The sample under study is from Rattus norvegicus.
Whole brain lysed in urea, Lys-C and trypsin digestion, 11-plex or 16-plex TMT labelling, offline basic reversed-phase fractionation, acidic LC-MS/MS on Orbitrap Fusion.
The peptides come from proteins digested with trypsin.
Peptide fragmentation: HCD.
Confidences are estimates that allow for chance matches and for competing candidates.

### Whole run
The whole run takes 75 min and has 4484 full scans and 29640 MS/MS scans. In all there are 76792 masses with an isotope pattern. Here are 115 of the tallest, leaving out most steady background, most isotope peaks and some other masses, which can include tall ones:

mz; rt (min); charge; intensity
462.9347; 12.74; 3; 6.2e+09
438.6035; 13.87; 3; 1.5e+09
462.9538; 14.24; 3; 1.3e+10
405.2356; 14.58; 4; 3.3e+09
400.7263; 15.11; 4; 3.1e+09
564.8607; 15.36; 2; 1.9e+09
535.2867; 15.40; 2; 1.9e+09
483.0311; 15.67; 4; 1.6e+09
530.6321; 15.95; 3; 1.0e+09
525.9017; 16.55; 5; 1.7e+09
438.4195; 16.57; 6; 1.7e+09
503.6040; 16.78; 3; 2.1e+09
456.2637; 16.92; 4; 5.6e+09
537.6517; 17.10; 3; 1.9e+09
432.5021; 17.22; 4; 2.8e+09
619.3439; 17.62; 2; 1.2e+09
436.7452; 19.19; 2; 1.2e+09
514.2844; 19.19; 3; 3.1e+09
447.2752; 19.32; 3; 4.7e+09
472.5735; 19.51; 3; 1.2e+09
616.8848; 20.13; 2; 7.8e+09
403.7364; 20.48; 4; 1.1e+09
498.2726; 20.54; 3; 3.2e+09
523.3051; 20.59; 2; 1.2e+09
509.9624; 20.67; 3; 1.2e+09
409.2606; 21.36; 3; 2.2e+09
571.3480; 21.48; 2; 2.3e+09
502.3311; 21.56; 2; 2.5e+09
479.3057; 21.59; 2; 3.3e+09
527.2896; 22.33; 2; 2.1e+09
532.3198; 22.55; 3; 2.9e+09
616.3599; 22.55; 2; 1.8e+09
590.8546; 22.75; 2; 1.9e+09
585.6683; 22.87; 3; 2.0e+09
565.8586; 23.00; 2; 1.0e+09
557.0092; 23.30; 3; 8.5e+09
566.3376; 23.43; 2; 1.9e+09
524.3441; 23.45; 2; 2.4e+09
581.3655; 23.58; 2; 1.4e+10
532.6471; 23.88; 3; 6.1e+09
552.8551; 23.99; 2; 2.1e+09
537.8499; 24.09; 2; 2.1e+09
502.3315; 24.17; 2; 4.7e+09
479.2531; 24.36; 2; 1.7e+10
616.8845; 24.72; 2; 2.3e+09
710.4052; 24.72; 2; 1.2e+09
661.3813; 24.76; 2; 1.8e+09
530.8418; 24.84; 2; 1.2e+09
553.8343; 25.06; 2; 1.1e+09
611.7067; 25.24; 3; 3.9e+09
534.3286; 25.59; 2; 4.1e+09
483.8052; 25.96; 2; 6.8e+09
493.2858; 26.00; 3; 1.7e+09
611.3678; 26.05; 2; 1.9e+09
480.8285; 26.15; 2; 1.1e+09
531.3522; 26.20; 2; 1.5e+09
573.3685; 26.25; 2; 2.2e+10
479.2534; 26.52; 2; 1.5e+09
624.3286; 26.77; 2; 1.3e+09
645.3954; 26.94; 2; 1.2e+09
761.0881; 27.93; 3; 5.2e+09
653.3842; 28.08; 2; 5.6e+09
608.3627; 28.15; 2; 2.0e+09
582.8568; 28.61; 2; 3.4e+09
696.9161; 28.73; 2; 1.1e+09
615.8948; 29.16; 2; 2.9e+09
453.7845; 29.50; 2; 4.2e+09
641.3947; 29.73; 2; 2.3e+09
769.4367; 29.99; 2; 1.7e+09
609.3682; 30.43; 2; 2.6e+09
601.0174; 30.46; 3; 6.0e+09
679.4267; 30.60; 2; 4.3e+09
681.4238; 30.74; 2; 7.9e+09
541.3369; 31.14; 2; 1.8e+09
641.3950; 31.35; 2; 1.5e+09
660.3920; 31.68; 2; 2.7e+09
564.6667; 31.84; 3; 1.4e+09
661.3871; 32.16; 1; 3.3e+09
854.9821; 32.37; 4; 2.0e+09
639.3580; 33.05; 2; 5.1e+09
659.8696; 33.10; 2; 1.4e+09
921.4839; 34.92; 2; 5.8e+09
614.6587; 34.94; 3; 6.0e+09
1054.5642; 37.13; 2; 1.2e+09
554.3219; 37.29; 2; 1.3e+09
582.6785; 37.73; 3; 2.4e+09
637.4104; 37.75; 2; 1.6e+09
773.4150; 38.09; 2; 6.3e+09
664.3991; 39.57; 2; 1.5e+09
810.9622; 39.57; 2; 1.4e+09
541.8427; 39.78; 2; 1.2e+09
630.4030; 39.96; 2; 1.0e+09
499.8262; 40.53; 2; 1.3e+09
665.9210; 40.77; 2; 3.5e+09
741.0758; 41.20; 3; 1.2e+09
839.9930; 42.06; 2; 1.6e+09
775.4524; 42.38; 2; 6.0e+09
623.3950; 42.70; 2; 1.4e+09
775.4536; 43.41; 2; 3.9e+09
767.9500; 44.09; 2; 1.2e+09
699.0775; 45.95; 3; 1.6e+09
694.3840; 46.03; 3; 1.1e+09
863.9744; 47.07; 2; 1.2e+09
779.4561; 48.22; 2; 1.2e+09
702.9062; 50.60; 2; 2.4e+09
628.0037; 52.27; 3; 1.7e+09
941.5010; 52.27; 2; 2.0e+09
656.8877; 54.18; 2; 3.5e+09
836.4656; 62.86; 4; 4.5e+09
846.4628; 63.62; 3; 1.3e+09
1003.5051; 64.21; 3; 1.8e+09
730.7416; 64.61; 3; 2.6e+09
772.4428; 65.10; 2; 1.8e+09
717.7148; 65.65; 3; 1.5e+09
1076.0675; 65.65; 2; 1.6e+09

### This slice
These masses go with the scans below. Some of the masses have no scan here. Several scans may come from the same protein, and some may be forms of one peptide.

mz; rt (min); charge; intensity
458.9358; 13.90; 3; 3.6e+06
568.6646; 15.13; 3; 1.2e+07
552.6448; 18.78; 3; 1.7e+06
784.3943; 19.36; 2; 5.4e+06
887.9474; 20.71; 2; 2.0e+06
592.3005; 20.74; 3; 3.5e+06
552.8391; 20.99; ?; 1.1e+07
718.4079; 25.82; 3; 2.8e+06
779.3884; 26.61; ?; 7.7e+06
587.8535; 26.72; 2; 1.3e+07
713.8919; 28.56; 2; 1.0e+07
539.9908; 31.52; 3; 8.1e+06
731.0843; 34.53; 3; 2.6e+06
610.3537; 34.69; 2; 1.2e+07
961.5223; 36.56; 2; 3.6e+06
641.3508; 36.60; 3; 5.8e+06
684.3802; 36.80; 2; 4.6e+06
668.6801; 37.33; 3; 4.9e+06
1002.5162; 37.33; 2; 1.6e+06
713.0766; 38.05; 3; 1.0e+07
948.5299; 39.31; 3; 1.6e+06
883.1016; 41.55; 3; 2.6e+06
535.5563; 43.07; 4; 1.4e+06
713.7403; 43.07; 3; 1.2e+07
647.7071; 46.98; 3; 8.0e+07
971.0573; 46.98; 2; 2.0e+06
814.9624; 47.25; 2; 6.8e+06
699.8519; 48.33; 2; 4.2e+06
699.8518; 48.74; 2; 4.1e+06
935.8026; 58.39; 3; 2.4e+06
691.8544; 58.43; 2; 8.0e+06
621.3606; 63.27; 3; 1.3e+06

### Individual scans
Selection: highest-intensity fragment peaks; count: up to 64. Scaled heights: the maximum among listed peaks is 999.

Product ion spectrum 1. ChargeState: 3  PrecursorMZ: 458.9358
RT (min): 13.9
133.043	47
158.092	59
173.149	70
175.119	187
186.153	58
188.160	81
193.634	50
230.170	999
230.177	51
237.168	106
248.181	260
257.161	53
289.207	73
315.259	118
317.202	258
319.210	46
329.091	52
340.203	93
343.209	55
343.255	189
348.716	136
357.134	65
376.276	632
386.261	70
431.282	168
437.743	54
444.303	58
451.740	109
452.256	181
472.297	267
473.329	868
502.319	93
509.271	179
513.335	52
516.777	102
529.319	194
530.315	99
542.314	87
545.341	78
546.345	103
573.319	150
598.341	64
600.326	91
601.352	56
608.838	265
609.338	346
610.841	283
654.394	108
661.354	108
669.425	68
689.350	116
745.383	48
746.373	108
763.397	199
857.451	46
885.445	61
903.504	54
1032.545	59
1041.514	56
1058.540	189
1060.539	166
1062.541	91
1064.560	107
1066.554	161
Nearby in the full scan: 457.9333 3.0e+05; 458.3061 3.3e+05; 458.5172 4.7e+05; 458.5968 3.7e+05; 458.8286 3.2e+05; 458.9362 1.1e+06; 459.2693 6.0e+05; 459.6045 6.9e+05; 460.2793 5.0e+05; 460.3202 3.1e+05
Fragment matches: y1 376.276, y2 473.329, y2 2+ 237.168, y6 903.504, y6 2+ 452.256, y7 1032.545, y7 2+ 516.777, b1 343.255, b2 472.297, b3 529.319, b4 689.350, b5 746.373, b6 2+ 451.740, y4-NH3 669.425, b6-NH3 885.445, a1 315.259, a2 444.303, a4 661.354, imm. C(cam) 133.043, cleaved tag 230.170
Leading candidate: [+229.1629]-LEGC[+57.0215]GRPK[+229.1629] [99%]
From: Solute carrier family 41 member (Slc41a3, A0A8I6A7H0)

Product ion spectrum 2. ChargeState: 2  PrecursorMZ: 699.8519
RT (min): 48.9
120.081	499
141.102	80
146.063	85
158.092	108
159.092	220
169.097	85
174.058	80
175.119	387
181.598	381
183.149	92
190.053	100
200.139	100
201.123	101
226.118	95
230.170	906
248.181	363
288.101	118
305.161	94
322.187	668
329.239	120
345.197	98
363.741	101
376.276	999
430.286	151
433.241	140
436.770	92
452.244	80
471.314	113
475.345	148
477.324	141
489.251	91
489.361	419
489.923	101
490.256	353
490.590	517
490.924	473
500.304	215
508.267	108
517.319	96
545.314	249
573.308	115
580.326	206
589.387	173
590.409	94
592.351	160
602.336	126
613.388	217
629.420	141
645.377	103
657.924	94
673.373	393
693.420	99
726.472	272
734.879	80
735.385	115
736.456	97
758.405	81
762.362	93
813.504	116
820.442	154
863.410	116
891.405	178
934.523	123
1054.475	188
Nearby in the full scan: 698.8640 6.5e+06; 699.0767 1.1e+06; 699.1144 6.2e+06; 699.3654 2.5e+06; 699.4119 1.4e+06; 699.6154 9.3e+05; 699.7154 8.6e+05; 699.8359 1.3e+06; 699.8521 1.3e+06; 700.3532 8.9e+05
Fragment matches: y1 376.276, y2 475.345, y3 589.387, y4 736.456, b1 174.058, b2 288.101, y6-CH4SO 934.523, a1 146.063, imm. F 120.081, cleaved tag 230.170
Leading candidate: [+42.0106]-MNIM[+15.9949]DFNVK[+229.1629] [98%]
From: Endophilin-B1 (Sh3glb1, Q6AYE2)

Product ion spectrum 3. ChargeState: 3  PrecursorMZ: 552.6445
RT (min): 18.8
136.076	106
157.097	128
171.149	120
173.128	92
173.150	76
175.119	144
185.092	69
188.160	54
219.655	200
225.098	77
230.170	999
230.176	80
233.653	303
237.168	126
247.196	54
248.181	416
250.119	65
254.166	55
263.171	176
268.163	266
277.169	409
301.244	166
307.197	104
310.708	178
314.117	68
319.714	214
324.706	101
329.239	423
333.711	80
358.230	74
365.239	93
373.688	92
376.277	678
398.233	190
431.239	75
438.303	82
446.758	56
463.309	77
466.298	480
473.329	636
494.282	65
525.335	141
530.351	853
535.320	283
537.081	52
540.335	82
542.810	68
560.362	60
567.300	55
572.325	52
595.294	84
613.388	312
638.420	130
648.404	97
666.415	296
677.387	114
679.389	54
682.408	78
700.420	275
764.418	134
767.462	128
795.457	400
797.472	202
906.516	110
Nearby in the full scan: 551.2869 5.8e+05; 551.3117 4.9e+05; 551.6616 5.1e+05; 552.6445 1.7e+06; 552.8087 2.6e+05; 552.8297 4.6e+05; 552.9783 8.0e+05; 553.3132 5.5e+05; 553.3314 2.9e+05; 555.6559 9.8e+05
Fragment matches: y1 376.277, y2 473.329, y2 2+ 237.168, y3 530.351, y4 677.387, y5 764.418, y6 2+ 431.239, b1 329.239, b2 466.298, b2 2+ 233.653, b3 2+ 277.169, b4 666.415, b4 2+ 333.711, b5 795.457, b5 2+ 398.233, b6 2+ 446.758, y4-CH4SO 613.388, y5-CH4SO 700.420, y6-CH4SO 797.472, b3-H2O 535.320, b3-H2O 2+ 268.163, b4-H2O 648.404, b4-H2O 2+ 324.706, a1 301.244, a2 438.303, a3 525.335, a4 638.420, a5 767.462, int PS-CO 157.097, int PS 185.092, int HS 225.098, cleaved tag 230.170
Leading candidate: [+229.1629]-VHSLEPSM[+15.9949]GPK[+229.1629] [99%]
From: Plexin-D1 (Plxnd1, D4AA77)

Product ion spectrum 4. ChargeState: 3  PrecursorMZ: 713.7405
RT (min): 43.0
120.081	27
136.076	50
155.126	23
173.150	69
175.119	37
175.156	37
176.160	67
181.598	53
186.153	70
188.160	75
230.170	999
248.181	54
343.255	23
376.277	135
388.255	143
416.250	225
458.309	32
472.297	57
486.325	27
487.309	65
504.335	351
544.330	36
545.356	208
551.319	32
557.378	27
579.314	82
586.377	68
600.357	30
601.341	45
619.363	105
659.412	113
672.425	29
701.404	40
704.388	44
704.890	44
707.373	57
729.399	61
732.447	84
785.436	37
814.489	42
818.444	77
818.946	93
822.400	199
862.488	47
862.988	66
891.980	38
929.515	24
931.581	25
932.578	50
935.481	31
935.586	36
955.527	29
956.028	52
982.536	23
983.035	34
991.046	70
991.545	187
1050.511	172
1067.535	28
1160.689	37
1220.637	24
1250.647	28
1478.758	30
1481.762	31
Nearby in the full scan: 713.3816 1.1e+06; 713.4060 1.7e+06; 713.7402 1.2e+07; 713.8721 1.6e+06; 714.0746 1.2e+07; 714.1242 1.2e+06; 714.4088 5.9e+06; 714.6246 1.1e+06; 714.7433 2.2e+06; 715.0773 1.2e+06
Fragment matches: y1 376.277, y2 504.335, y3 619.363, y4 732.447, y5 2+ 545.356, y7 2+ 659.412, y10 2+ 862.488, b1 416.250, b2 579.314, b3 707.373, b4 822.400, b5 935.481, b6 1050.511, b7 2+ 704.388, b9 2+ 818.444, y2-H2O 486.325, y2-NH3 487.309, a1 388.255, a2 551.319, int LDK[+229.1629] 586.377, int DLDK[+229.1629] 701.404, imm. Y 136.076, cleaved tag 230.170, b7 2+ isotope 704.890, b9 2+ isotope 818.946, y10 2+ isotope 862.988
Leading candidate: [+229.1629]-WYQDLDK[+229.1629]IDQK[+229.1629] [99%]
From: Pcyox1l protein (Pcyox1l, B5DEI0)

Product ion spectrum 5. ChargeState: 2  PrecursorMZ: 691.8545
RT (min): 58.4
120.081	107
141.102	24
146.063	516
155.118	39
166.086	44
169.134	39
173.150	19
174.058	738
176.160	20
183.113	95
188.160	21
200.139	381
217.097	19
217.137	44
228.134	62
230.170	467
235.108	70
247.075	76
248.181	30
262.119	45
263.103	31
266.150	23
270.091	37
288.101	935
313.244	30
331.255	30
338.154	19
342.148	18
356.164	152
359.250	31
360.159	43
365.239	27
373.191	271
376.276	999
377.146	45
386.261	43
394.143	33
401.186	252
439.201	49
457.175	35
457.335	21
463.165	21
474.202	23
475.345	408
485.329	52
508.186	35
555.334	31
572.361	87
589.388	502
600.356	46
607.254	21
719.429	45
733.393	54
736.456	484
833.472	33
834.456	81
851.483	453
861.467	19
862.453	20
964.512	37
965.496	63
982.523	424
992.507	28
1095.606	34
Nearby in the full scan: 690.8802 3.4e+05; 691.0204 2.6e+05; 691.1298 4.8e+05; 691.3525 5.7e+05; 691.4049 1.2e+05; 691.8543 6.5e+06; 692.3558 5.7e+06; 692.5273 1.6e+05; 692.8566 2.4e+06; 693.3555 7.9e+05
Against scan 2, the neutral mass is about 15.99 Da lighter. Recurring here: scan 2's b1, b2, y1, y2, y3 and y4.
Fragment matches: y1 376.276, y2 475.345, y3 589.388, y4 736.456, y5 851.483, y6 982.523, y7 1095.606, b1 174.058, b2 288.101, b3 401.186, y1-NH3 359.250, y2-H2O 457.335, y3-NH3 572.361, y4-NH3 719.429, y5-H2O 833.472, y5-NH3 834.456, y6-H2O 964.512, y6-NH3 965.496, b2-H2O 270.091, a1 146.063, a3 373.191, int NI-CO 200.139, int NI 228.134, int DF-CO 235.108, int MD 247.075, int FN 262.119, int DF 263.103, int IMD 360.159, int DFN 377.146, int MDF 394.143, int NIMD 474.202, int MDFN 508.186, imm. F 120.081, cleaved tag 230.170
Leading candidate: [+42.0106]-MNIMDFNVK[+229.1629] [99%]
From: Endophilin-B1 (Sh3glb1, Q6AYE2)

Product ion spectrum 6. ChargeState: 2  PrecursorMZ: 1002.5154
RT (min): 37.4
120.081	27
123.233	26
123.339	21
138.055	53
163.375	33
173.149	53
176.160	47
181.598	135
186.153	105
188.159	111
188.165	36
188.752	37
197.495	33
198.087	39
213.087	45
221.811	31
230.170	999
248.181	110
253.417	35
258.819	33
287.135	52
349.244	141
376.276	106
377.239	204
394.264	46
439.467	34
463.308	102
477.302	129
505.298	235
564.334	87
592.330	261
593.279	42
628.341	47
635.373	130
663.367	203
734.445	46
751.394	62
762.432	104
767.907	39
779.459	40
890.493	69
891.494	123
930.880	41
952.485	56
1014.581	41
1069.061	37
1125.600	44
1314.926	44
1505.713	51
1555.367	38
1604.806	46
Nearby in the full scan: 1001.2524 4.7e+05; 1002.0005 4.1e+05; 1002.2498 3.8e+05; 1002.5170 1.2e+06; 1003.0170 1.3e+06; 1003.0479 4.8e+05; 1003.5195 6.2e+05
Fragment matches: y1 376.276, y2 463.308, y4 751.394, b1 377.239, b2 505.298, b3 592.330, b4 663.367, b5 762.432, b6 890.493, a1 349.244, a2 477.302, a3 564.334, a4 635.373, a5 734.445, int QSA 287.135, imm. F 120.081, cleaved tag 230.170
Leading candidate: [+229.1629]-FQSAVQYAEC[+57.0215]QSK[+229.1629] [99%]
From: Beta-mannosidase (Manba, Q4FZV0)

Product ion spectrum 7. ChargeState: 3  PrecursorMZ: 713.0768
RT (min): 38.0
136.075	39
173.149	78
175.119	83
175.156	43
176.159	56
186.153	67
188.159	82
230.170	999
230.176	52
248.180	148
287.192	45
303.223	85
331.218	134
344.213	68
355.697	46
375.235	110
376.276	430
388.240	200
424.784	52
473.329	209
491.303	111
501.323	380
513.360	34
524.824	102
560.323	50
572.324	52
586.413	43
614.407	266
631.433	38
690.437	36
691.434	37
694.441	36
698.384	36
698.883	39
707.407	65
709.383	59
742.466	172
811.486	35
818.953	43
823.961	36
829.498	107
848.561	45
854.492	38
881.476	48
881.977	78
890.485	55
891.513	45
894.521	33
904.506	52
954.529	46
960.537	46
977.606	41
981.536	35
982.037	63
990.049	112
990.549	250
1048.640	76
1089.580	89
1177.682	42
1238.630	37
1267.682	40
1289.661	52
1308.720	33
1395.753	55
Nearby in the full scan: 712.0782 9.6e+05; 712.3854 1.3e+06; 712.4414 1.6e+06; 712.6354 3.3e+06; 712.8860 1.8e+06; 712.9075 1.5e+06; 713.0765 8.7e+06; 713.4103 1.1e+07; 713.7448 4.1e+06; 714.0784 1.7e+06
Fragment matches: y1 376.276, y2 491.303, y3 848.561, y3 2+ 424.784, y4 977.606, y5 1048.640, y5 2+ 524.824, y6 1177.682, y7 1308.720, y8 1395.753, y8 2+ 698.384, y10 2+ 818.953, b1 331.218, b2 388.240, b3 501.323, b4 614.407, b5 742.466, b6 829.498, b7 960.537, b8 1089.580, b10 1289.661, b11 2+ 823.961, b12 2+ 881.476, b6-H2O 811.486, a1 303.223, a3 473.329, a4 586.413, prec-NH3 3+ 707.407, cleaved tag 230.170, y8 2+ isotope 698.883, b12 2+ isotope 881.977
Leading candidate: [+229.1629]-TGLLQSMEAEK[+229.1629]DK[+229.1629] [99%]
From: Calcium-binding and coiled-coil domain-containing protein 1 (Calcoco1, Q66HR5)

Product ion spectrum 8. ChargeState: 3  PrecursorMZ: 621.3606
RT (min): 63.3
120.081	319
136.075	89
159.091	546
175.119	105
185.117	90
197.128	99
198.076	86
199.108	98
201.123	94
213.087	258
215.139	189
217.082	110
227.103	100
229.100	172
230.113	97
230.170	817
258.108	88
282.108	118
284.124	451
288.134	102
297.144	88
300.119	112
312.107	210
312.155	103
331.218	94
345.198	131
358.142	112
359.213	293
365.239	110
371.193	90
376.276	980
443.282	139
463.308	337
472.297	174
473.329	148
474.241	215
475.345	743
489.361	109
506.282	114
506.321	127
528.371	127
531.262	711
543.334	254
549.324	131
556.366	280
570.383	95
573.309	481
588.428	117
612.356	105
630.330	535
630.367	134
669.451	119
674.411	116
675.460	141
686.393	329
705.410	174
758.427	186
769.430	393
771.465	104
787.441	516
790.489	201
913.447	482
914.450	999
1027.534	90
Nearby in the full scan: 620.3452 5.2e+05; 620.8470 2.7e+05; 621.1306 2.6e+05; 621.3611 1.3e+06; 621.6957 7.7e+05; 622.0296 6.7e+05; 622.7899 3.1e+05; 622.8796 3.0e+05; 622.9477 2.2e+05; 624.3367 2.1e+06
Fragment matches: y1 376.276, y2 475.345, y3 588.428, y4 675.460, y5 790.489, b1 345.198, b2 474.241, b3 573.309, b4 686.393, b5 787.441, b5-H2O 769.430, imm. W 159.091, cleaved tag 230.170
Leading candidate: [+229.1629]-DEVITWVDSIVK[+229.1629] [99%]
From: Integrin beta (rCG_52552, A6IRK0)

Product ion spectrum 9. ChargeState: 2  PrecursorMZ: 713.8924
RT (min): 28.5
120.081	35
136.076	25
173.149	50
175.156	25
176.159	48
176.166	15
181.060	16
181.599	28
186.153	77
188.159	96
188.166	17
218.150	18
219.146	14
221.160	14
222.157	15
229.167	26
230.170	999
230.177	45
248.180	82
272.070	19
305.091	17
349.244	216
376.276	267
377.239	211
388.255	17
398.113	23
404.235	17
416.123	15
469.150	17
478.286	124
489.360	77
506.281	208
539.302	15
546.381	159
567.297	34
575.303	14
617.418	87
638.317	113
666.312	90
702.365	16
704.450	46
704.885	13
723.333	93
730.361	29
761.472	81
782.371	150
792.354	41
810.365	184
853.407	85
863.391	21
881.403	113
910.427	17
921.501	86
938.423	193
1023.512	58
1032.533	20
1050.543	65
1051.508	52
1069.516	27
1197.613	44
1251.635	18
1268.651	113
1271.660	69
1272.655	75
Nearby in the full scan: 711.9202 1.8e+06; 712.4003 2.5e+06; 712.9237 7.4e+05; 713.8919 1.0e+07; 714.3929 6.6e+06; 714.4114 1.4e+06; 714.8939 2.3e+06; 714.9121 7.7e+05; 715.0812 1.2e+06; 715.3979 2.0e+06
Fragment matches: y1 376.276, y2 489.360, y3 546.381, y4 617.418, y5 704.450, y6 761.472, y7 921.501, y8 1050.543, b1 377.239, b2 506.281, b3 666.312, b4 723.333, b5 810.365, b6 881.403, b7 938.423, b8 1051.508, y8-H2O 1032.533, b5-H2O 792.354, b6-H2O 863.391, a1 349.244, a2 478.286, a3 638.317, a5 782.371, a6 853.407, a7 910.427, a8 1023.512, prec-H2O 2+ 704.885, int C[+57.0215]GS 305.091, imm. F 120.081, cleaved tag 230.170
Leading candidate: [+229.1629]-FEC[+57.0215]GSAGLK[+229.1629] [99%]
From: Peptide-N(4)-(N-acetyl-beta-glucosaminyl)asparagine amidase (Ngly1, Q5XI55)

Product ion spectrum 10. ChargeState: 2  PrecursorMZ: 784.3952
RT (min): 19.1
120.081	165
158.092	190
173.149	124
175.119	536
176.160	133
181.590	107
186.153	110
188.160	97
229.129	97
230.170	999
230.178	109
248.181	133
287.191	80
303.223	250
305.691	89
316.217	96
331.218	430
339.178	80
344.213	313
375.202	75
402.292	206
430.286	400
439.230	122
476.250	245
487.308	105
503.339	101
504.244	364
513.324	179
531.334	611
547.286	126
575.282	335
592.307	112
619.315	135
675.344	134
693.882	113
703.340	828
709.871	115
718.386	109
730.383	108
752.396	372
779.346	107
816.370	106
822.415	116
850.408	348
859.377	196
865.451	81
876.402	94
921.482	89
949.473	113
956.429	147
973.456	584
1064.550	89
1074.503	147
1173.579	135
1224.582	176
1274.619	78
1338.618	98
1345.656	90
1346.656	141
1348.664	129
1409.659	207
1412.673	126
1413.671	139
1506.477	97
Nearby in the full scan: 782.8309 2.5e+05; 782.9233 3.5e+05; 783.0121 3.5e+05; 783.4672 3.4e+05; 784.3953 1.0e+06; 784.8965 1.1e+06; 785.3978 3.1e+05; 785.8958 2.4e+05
Fragment matches: y1 175.119, y6 619.315, y7 718.386, y8 865.451, y10 1064.550, y11 1224.582, b1 344.213, b2 504.244, b3 575.282, b4 703.340, b5 850.408, b6 949.473, y1-NH3 158.092, y2-NH3 229.129, a1 316.217, a2 476.250, a3 547.286, a4 675.344, a5 822.415, a6 921.482, int QFV 375.202, imm. F 120.081, cleaved tag 230.170
Leading candidate: [+229.1629]-NC[+57.0215]AQFVTGSQAR [99%]
From: ATP synthase peripheral stalk subunit d, mitochondrial (Atp5pd, P31399)

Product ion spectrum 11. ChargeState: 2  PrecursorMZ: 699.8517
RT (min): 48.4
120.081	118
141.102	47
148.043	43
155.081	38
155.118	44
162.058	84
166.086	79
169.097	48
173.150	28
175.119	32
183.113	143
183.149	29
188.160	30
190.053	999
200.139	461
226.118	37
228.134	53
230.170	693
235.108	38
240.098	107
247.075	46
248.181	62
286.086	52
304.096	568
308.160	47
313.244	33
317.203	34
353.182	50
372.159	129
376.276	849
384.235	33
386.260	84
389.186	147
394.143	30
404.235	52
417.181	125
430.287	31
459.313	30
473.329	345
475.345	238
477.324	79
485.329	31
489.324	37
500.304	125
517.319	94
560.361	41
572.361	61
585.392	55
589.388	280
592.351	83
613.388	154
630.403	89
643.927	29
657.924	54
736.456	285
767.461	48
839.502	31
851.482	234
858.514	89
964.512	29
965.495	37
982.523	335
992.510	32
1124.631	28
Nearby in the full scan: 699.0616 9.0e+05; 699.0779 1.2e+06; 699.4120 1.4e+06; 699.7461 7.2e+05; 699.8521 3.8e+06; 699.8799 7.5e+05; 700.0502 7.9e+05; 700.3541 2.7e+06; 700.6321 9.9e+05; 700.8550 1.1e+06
Same precursor as scan 2. A modification may sit on another residue here, which would move the fragments between the two sites. The peaks in common include scan 2's y1, y2, y3 and y4.
Fragment matches: y1 376.276, y2 475.345, y3 589.388, y4 736.456, y5 851.482, y6 982.523, b1 190.053, b2 304.096, b3 417.181, y3-NH3 572.361, y6-H2O 964.512, y6-NH3 965.495, b2-CH4SO 240.098, b2-H2O 286.086, b3-CH4SO 353.182, a1 162.058, a3 389.186, int NI-CO 200.139, int NI 228.134, int MD 247.075, int MDF 394.143, imm. F 120.081, cleaved tag 230.170
Leading candidate: [+42.0106]-M[+15.9949]NIMDFNVK[+229.1629] [99%]
From: Endophilin-B1 (Sh3glb1, Q6AYE2)
Probable co-eluting peptide: [+229.1629]-GVNLPGAAVDLPAVSEK[+229.1629], 3+, precursor 699.08. Ions: b2 386.260, b3 500.304, y3 592.351, b4 613.388, b6 767.461

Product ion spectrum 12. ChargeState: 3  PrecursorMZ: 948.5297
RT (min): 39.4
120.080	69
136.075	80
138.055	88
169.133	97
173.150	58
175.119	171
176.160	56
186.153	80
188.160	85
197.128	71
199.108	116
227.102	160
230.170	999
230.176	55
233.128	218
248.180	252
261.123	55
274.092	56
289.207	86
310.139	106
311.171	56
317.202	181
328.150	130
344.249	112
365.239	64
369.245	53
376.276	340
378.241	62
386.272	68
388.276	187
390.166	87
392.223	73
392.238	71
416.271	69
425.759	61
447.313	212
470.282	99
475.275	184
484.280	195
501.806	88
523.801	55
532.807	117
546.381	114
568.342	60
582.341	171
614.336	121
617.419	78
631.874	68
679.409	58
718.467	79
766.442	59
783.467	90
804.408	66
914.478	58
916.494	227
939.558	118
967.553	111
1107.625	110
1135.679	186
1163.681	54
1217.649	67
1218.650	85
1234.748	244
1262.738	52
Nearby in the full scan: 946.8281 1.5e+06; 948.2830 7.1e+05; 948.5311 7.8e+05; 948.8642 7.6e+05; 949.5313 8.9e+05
Fragment matches: y1 376.276, y2 447.313, y3 546.381, y4 617.419, y5 718.467, y8 1107.625, b1 386.272, b6 783.467, b6 2+ 392.238, b8 967.553, b8 2+ 484.280, b9 2+ 532.807, b10 1163.681, b10 2+ 582.341, b11 1262.738, b11 2+ 631.874, b5-NH3 679.409, b6-NH3 766.442, b8-H2O 2+ 475.275, b9-H2O 2+ 523.801, a8 939.558, a10 1135.679, a11 1234.748, int PET-H2O 310.139, int PAAA 311.171, int PET 328.150, int PYE 390.166, imm. F 120.080, imm. Y 136.075, cleaved tag 230.170
Leading candidate: [+229.1629]-RPAAASPSPVVPETFPYETAVAK[+229.1629] [99%]
From: Repulsive guidance molecule BMP co-receptor a (Rgma, D4A188)

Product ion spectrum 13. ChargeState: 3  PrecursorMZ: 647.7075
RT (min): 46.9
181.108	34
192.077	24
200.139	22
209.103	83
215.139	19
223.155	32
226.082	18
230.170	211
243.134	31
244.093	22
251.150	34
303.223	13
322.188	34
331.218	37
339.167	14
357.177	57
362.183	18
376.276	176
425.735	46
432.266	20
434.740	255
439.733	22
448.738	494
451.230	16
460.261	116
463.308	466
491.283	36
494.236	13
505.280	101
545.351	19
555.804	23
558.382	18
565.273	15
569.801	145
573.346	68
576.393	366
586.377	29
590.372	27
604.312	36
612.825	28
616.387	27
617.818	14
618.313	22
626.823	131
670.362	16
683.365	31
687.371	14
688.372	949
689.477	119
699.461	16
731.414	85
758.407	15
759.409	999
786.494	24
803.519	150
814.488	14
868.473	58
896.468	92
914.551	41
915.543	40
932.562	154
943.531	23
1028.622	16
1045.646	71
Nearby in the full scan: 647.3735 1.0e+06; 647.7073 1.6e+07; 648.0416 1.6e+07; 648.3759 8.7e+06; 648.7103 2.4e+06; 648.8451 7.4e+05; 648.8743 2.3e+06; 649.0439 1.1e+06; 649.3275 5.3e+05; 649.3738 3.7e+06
Fragment matches: y1 376.276, y2 463.308, y3 576.393, y4 689.477, y5 803.519, y6 932.562, y7 1045.646, b1 331.218, b2 460.261, b3 573.346, b4 688.372, b5 759.409, b6 896.468, b6 2+ 448.738, b7 2+ 505.280, b8 2+ 569.801, b9 2+ 626.823, b10 2+ 683.365, y2-H2O 2+ 223.155, y3-H2O 558.382, y5-NH3 786.494, y6-H2O 914.551, y6-NH3 915.543, y7-NH3 1028.622, b4-H2O 670.362, b6-H2O 2+ 439.733, b9-H2O 2+ 617.818, b9-NH3 2+ 618.313, a1 303.223, a2 432.266, a3 545.351, a5 731.414, a6 868.473, int AH-CO 181.108, int AH 209.103, int EL-CO 215.139, int EN-H2O 226.082, int EL 243.134, int EN 244.093, int HL 251.150, int AHL 322.188, int LEN-H2O 339.167, int LEN 357.177, int AHLE 451.230, int HLEN 494.236, cleaved tag 230.170
Leading candidate: [+229.1629]-TELDAHLENLLSK[+229.1629] [99%]
From: Endophilin-B1 (Sh3glb1, Q6AYE2)

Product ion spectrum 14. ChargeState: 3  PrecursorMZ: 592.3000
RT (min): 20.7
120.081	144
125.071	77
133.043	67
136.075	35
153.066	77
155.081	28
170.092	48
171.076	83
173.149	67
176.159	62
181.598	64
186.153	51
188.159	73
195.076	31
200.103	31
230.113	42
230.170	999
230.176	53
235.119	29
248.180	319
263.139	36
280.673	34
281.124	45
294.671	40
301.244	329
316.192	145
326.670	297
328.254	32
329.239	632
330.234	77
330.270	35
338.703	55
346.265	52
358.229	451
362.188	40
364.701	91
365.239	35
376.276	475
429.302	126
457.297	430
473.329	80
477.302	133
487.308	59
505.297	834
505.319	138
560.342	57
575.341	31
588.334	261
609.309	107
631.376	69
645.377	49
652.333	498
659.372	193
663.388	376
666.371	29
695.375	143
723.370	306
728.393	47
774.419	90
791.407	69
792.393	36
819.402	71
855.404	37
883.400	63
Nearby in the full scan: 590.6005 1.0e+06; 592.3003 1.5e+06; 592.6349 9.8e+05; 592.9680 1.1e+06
Fragment matches: y1 376.276, y2 505.319, y4 663.388, b1 358.229, b2 505.297, b3 652.333, b4 723.370, b5 883.400, y2-H2O 487.308, y4-H2O 645.377, y5-NH3 774.419, b3-CH4SO 588.334, b4-CH4SO 659.372, b5-CH4SO 819.402, a1 330.234, a2 477.302, a4 695.375, a5 855.404, imm. F 120.081, imm. C(cam) 133.043, cleaved tag 230.170
Leading candidate: [+229.1629]-QFM[+15.9949]AC[+57.0215]TQASEK[+229.1629] [99%]
From: a variant or close relative of DCN1-like protein (Dcun1d1, A0A8I5ZYZ4)

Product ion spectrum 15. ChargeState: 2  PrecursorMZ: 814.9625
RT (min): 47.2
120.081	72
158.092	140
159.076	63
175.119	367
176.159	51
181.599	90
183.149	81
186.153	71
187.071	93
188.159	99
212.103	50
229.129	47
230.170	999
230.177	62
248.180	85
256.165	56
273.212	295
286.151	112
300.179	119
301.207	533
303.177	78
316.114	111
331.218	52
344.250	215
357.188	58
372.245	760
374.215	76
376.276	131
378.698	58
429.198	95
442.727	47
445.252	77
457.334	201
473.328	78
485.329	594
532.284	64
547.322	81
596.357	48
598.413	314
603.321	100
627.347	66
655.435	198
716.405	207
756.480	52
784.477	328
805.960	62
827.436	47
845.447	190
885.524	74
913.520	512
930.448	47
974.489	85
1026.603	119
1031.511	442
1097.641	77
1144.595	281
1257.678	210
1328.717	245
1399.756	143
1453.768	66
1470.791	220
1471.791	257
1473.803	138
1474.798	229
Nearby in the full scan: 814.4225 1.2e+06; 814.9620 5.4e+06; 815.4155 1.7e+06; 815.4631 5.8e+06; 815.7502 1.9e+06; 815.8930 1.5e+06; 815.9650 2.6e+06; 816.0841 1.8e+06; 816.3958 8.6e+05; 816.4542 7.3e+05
Fragment matches: y1 175.119, y3 303.177, y4 374.215, y5 445.252, y6 532.284, y7 603.321, y8 716.405, y9 845.447, y10 974.489, y11 1031.511, y12 1144.595, y13 1257.678, y14 1328.717, b1 301.207, b2 372.245, b3 485.329, b4 598.413, b5 655.435, b6 784.477, b7 913.520, b8 1026.603, b9 1097.641, y1-NH3 158.092, y2-NH3 229.129, y3-NH3 286.151, y4-NH3 357.188, y9-H2O 827.436, a1 273.212, a2 344.250, a3 457.334, a6 756.480, a7 885.524, prec-H2O 2+ 805.960, int AS 159.076, int GE 187.071, int GEE 316.114, int LGEE 429.198, cleaved tag 230.170
Leading candidate: [+229.1629]-AALLGEELASAAGAR [99%]
From: Calcium-binding and coiled-coil domain-containing protein 1 (Calcoco1, Q66HR5)

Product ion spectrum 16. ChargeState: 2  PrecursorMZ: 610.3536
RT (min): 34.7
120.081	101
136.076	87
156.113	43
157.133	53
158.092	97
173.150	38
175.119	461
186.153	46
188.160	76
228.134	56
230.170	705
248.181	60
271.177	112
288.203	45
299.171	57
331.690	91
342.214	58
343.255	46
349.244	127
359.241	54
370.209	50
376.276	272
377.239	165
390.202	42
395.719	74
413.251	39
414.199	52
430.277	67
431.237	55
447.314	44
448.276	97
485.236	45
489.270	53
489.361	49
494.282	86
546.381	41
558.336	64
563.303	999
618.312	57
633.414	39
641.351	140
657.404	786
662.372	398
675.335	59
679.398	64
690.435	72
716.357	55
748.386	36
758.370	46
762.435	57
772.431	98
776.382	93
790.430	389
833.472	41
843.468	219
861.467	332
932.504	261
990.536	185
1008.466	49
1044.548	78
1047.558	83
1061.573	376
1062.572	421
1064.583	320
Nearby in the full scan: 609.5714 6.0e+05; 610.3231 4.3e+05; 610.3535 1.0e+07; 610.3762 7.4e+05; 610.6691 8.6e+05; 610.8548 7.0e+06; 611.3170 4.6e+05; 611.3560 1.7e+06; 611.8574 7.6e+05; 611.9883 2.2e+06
Fragment matches: y1 175.119, y2 288.203, y3 359.241, y4 430.277, y5 558.336, y6 657.404, y7 772.431, y8 843.468, b1 377.239, b2 448.276, b3 563.303, b4 662.372, b5 790.430, b6 861.467, b7 932.504, y1-NH3 158.092, y2-NH3 271.177, y3-NH3 342.214, y4-NH3 413.251, a1 349.244, a5 762.435, a6 833.472, int VQ 228.134, int VQA 299.171, int VQAA 370.209, int ADVQ 414.199, imm. F 120.081, cleaved tag 230.170
Leading candidate: [+229.1629]-FADVQAAIR [99%]
From: Plexin-D1 (Plxnd1, D4AA77)

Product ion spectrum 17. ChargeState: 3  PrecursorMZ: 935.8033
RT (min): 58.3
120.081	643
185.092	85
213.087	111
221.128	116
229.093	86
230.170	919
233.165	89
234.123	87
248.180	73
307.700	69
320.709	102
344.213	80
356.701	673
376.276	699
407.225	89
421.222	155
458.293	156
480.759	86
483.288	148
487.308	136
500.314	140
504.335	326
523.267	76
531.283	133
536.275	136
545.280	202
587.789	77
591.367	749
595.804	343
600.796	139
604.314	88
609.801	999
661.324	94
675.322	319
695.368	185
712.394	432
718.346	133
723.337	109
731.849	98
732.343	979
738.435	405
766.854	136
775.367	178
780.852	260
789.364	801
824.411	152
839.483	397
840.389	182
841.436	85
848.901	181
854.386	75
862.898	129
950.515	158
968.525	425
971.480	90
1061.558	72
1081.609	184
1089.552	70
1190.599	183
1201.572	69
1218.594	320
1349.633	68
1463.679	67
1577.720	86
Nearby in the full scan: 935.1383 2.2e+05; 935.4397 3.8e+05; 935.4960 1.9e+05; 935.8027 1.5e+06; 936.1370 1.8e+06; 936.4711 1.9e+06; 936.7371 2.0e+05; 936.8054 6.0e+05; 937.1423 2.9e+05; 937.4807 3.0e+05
Fragment matches: y1 376.276, y2 504.335, y3 591.367, y4 738.435, y5 839.483, y6 968.525, y7 1081.609, b1 344.213, b2 500.314, b4 712.394, b4 2+ 356.701, b5 841.436, b5 2+ 421.222, b7 1089.552, b7 2+ 545.280, b8 1218.594, b8 2+ 609.801, b9 1349.633, b9 2+ 675.322, b10 1463.679, b10 2+ 732.343, b11 1577.720, b11 2+ 789.364, b12 2+ 862.898, y2-NH3 487.308, y6-H2O 950.515, b2-NH3 483.288, b4-NH3 695.368, b5-NH3 824.411, b6-NH3 971.480, b7-H2O 2+ 536.275, b8-NH3 1201.572, b8-H2O 2+ 600.796, b10-H2O 2+ 723.337, b11-NH3 2+ 780.852, b12-NH3 2+ 854.386, a7 1061.558, a8 1190.599, int PD-CO 185.092, int PD 213.087, int NN 229.093, imm. F 120.081, cleaved tag 230.170
Leading candidate: [+229.1629]-NRPDEFTEMNNFIETFSQK[+229.1629] [99%]
From: Sorting nexin 7 (Snx7, F7EXP7)

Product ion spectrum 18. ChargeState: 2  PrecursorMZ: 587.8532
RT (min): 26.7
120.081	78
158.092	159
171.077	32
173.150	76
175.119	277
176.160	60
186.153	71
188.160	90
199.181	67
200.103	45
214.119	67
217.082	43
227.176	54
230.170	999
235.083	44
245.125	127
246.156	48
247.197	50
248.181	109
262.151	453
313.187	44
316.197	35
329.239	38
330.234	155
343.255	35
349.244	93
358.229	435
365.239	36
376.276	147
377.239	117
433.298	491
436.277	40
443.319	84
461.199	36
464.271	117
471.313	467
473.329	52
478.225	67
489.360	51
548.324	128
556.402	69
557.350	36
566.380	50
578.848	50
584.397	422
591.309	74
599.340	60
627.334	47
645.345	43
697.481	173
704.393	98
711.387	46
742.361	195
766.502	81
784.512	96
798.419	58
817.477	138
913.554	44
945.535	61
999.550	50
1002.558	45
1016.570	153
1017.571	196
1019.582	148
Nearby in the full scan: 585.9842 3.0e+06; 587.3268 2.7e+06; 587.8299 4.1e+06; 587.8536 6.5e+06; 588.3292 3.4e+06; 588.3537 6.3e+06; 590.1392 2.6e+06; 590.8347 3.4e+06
Fragment matches: y1 175.119, y2 262.151, y4 478.225, y5 591.309, y6 704.393, y7 817.477, b1 358.229, b2 471.313, b3 584.397, b4 697.481, b5 784.512, b6 913.554, y1-NH3 158.092, y2-NH3 245.125, y4-NH3 461.199, b5-H2O 766.502, a1 330.234, a2 443.319, a3 556.402, prec-H2O 2+ 578.848, int LL-CO 199.181, int SE 217.082, int LL 227.176, cleaved tag 230.170
Leading candidate: [+229.1629]-QLLLSESR [99%]
From: Peptide-N(4)-(N-acetyl-beta-glucosaminyl)asparagine amidase (Ngly1, Q5XI55)

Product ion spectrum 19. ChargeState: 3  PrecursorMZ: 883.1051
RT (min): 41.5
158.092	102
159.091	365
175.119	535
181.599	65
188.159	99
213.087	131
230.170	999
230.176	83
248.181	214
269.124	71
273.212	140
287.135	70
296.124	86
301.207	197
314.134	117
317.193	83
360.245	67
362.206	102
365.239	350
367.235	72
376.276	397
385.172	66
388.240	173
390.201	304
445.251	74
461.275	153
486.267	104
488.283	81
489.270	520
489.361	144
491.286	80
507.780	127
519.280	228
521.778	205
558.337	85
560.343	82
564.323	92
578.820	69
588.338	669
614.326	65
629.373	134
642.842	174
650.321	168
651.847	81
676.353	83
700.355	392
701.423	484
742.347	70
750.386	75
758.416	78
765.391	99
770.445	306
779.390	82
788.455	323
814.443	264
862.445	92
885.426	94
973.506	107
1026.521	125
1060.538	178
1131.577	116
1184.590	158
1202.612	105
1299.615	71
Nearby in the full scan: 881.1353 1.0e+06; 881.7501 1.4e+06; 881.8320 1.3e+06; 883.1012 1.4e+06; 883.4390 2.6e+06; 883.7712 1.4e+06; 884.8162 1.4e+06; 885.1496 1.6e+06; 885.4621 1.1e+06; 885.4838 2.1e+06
Fragment matches: y1 175.119, y3 317.193, y4 445.251, y5 558.337, y6 629.373, y7 758.416, y9 973.506, y10 1060.538, y11 1131.577, y12 1202.612, b1 390.201, b2 489.270, b3 588.338, b4 701.423, b5 788.455, y1-NH3 158.092, y13-H2O 2+ 650.321, b5-H2O 770.445, a1 362.206, a2 461.275, a3 560.343, imm. W 159.091, cleaved tag 230.170
Leading candidate: [+229.1629]-C[+57.0215]VVLSWQGGGGDAASSQEALQAAR [99%]
From: Trafficking protein particle complex subunit 11 (Trappc11, D3ZHI8)

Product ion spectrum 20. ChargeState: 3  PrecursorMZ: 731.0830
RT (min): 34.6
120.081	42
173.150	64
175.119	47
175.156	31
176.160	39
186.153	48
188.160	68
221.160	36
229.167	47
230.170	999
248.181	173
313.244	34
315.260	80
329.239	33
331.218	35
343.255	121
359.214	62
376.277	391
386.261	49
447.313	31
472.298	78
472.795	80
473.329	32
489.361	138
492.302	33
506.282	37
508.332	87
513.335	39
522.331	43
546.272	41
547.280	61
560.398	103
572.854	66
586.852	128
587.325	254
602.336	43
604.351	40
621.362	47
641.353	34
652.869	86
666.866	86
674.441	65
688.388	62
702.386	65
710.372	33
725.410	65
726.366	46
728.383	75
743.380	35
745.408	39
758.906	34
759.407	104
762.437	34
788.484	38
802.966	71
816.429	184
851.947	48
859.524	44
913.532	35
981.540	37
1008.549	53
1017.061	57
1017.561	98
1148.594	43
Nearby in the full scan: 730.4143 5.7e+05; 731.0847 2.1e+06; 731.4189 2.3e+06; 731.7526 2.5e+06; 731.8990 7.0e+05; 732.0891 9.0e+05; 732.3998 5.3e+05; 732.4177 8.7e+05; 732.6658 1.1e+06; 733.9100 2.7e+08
Fragment matches: y1 376.277, y2 489.361, y3 560.398, y4 674.441, y5 788.484, y6 859.524, y8 1148.594, y10 2+ 802.966, b1 343.255, b2 472.298, b3 587.325, b4 2+ 472.795, b5 2+ 522.331, b6 2+ 586.852, b7 2+ 666.866, b8 2+ 702.386, b9 2+ 759.407, b10 2+ 816.429, b11 2+ 851.947, a1 315.260, prec-NH3 3+ 725.410, int EDK[+229.1629] 602.336, cleaved tag 230.170
Leading candidate: [+229.1629]-LEDK[+229.1629]VEC[+57.0215]ANNALK[+229.1629] [99%]
From: Sorting nexin 7 (Snx7, F7EXP7)

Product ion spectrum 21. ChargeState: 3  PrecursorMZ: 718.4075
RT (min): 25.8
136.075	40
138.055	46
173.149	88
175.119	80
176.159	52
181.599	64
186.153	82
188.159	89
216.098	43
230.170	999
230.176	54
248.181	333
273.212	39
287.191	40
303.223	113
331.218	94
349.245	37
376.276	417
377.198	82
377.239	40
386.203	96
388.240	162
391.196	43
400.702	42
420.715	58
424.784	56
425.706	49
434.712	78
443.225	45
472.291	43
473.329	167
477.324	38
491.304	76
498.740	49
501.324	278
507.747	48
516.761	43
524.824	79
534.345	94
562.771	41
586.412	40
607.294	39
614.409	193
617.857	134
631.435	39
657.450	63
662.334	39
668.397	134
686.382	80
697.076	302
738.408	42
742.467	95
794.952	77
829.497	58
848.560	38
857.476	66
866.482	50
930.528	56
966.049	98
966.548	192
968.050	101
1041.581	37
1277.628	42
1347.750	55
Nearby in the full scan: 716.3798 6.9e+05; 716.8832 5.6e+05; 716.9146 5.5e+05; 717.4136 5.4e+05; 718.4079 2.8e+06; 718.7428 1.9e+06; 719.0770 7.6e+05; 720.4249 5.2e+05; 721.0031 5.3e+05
Relative to scan 7, this peptide measures about 15.99 Da heavier. Shared peaks include that scan's b4, b5, b6, y1, y2, y3, y3 2+ and y5 2+.
Fragment matches: y1 376.276, y2 491.304, y3 848.560, y3 2+ 424.784, y5 2+ 524.824, b1 331.218, b2 388.240, b3 501.324, b4 614.409, b5 742.467, b6 829.497, y8-CH4SO 1347.750, b8-CH4SO 1041.581, a1 303.223, a3 473.329, a4 586.412, prec-CH4SO 3+ 697.076, cleaved tag 230.170
Leading candidate: [+229.1629]-TGLLQSM[+15.9949]EAEK[+229.1629]DK[+229.1629] [99%]
From: Calcium-binding and coiled-coil domain-containing protein 1 (Calcoco1, Q66HR5)

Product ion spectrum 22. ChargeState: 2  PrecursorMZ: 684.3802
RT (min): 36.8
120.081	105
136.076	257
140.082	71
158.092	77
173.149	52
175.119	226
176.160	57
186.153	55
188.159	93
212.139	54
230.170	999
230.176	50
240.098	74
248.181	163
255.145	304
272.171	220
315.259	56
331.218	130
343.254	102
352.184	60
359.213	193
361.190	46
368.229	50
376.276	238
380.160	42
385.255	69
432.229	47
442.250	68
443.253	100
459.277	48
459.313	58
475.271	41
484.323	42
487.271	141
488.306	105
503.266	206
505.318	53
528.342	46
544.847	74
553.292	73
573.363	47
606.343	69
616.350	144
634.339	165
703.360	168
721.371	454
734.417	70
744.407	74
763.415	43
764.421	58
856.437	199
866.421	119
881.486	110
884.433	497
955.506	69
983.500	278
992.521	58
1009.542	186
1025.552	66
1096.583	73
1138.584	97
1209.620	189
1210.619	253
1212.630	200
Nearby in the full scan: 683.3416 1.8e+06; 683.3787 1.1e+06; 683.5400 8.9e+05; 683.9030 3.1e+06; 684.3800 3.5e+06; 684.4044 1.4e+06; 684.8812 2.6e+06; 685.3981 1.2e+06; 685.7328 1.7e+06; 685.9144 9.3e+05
Fragment matches: y1 175.119, y2 272.171, y3 385.255, y4 484.323, y6 734.417, y7 881.486, y8 1009.542, b1 359.213, b2 487.271, b3 634.339, b4 721.371, b5 884.433, b6 983.500, b7 1096.583, y1-NH3 158.092, y2-NH3 255.145, y3-NH3 368.229, y8-NH3 992.521, b4-H2O 703.360, b5-H2O 866.421, a1 331.218, a2 459.277, a3 606.343, a5 856.437, a6 955.506, imm. F 120.081, imm. Y 136.076, cleaved tag 230.170
Leading candidate: [+229.1629]-EQFSYVLPR [99%]
From: Plexin-D1 (Plxnd1, D4AA77)

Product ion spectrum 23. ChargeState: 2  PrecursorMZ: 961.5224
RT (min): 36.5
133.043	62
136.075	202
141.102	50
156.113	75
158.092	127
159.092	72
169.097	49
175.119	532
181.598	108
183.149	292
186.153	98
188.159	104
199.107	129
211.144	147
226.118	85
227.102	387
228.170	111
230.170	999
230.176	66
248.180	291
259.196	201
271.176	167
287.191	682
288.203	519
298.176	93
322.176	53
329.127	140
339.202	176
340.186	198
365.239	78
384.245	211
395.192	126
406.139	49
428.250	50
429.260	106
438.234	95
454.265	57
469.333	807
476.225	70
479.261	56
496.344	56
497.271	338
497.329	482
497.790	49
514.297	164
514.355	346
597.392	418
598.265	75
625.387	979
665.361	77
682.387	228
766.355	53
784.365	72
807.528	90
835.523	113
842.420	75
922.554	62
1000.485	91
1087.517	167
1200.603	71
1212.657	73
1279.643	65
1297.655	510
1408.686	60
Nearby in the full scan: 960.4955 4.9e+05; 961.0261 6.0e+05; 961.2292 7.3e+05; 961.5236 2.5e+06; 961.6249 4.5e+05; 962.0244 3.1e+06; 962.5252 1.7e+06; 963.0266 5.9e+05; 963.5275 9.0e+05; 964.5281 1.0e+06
Fragment matches: y1 175.119, y2 288.203, y4 514.297, y6 682.387, y7 842.420, y9 1000.485, y10 1087.517, y11 1200.603, y12 1297.655, b1 287.191, b2 384.245, b3 497.329, b4 625.387, b6 835.523, b7 922.554, y1-NH3 158.092, y2-NH3 271.176, y4-NH3 497.271, y6-NH3 665.361, y12-H2O 1279.643, y13-NH3 1408.686, a1 259.196, a3 469.333, a4 597.392, a6 807.528, int PA-CO 141.102, int PA 169.097, int PL-CO 183.149, int PE-CO 199.107, int PL 211.144, int QP 226.118, int PE 227.102, int PLS 298.176, int PEI-H2O 322.176, int C[+57.0215]PA 329.127, int PLQ 339.202, int PEI 340.186, int PAPE 395.192, int SGTC[+57.0215] 406.139, imm. C(cam) 133.043, cleaved tag 230.170
Leading candidate: [+229.1629]-GPLQPLSGTC[+57.0215]PAPEIR [99%]
From: Plexin-D1 (Plxnd1, D4AA77)

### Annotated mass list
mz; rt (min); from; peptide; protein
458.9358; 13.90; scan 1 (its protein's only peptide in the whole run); [+229.1629]-LEGC[+57.0215]GRPK[+229.1629]; Slc41a3 (rests on one peptide)
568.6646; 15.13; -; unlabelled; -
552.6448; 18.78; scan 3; [+229.1629]-VHSLEPSM[+15.9949]GPK[+229.1629]; Plxnd1
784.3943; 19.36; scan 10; [+229.1629]-NC[+57.0215]AQFVTGSQAR; Atp5pd
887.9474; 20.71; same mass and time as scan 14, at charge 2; [+229.1629]-QFM[+15.9949]AC[+57.0215]TQASEK[+229.1629]; a variant or close relative of Dcun1d1
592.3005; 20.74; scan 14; [+229.1629]-QFM[+15.9949]AC[+57.0215]TQASEK[+229.1629]; a variant or close relative of Dcun1d1
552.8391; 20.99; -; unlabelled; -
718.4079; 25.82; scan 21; [+229.1629]-TGLLQSM[+15.9949]EAEK[+229.1629]DK[+229.1629]; Calcoco1
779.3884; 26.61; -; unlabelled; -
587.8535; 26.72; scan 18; [+229.1629]-QLLLSESR; Ngly1
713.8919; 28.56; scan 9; [+229.1629]-FEC[+57.0215]GSAGLK[+229.1629]; Ngly1
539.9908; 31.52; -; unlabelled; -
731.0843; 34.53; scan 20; [+229.1629]-LEDK[+229.1629]VEC[+57.0215]ANNALK[+229.1629]; Snx7
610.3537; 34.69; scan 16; [+229.1629]-FADVQAAIR; Plxnd1
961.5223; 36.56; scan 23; [+229.1629]-GPLQPLSGTC[+57.0215]PAPEIR; Plxnd1
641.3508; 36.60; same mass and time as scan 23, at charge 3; [+229.1629]-GPLQPLSGTC[+57.0215]PAPEIR; Plxnd1
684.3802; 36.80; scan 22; [+229.1629]-EQFSYVLPR; Plxnd1
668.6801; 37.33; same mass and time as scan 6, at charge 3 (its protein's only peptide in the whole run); [+229.1629]-FQSAVQYAEC[+57.0215]QSK[+229.1629]; Manba (rests on one peptide)
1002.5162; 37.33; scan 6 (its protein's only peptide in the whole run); [+229.1629]-FQSAVQYAEC[+57.0215]QSK[+229.1629]; Manba (rests on one peptide)
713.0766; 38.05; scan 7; [+229.1629]-TGLLQSMEAEK[+229.1629]DK[+229.1629]; Calcoco1
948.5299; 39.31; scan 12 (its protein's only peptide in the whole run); [+229.1629]-RPAAASPSPVVPETFPYETAVAK[+229.1629]; Rgma (rests on one peptide)
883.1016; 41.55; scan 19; [+229.1629]-C[+57.0215]VVLSWQGGGGDAASSQEALQAAR; Trappc11
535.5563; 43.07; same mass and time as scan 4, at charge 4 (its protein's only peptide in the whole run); [+229.1629]-WYQDLDK[+229.1629]IDQK[+229.1629]; Pcyox1l (rests on one peptide)
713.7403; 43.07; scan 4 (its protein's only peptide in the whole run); [+229.1629]-WYQDLDK[+229.1629]IDQK[+229.1629]; Pcyox1l (rests on one peptide)
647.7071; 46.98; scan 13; [+229.1629]-TELDAHLENLLSK[+229.1629]; Sh3glb1
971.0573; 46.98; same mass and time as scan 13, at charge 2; [+229.1629]-TELDAHLENLLSK[+229.1629]; Sh3glb1
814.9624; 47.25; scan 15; [+229.1629]-AALLGEELASAAGAR; Calcoco1
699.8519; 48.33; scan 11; [+42.0106]-M[+15.9949]NIMDFNVK[+229.1629]; Sh3glb1
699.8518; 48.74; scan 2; [+42.0106]-MNIM[+15.9949]DFNVK[+229.1629]; Sh3glb1
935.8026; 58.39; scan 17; [+229.1629]-NRPDEFTEMNNFIETFSQK[+229.1629]; Snx7
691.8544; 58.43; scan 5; [+42.0106]-MNIMDFNVK[+229.1629]; Sh3glb1
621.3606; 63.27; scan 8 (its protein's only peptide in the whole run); [+229.1629]-DEVITWVDSIVK[+229.1629]; Integrin beta (A6IRK0) (rests on one peptide)

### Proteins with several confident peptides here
- Scans 2, 5, 11 and 13: 2 peptides of Endophilin-B1 (Sh3glb1, Q6AYE2). These scans cover residues 1-9 and 36-48 of its 365 residues.
- Scans 3, 16, 22 and 23: 4 peptides of Plexin-D1 (Plxnd1, D4AA77). These scans cover residues 466-474, 952-967 and 1047-1066 of its 1996 residues.
- Scans 7, 15 and 21: 2 peptides of Calcium-binding and coiled-coil domain-containing protein 1 (Calcoco1, Q66HR5). These scans cover residues 359-373 and 413-425 of its 691 residues.
- Scans 9 and 18: 2 peptides of Peptide-N(4)-(N-acetyl-beta-glucosaminyl)asparagine amidase (Ngly1, Q5XI55). These scans cover residues 419-426 and 552-560 of its 651 residues.
- Scans 17 and 20: 2 peptides of Sorting nexin 7 (Snx7, F7EXP7). These scans cover residues 352-370 and 490-502 of its 558 residues.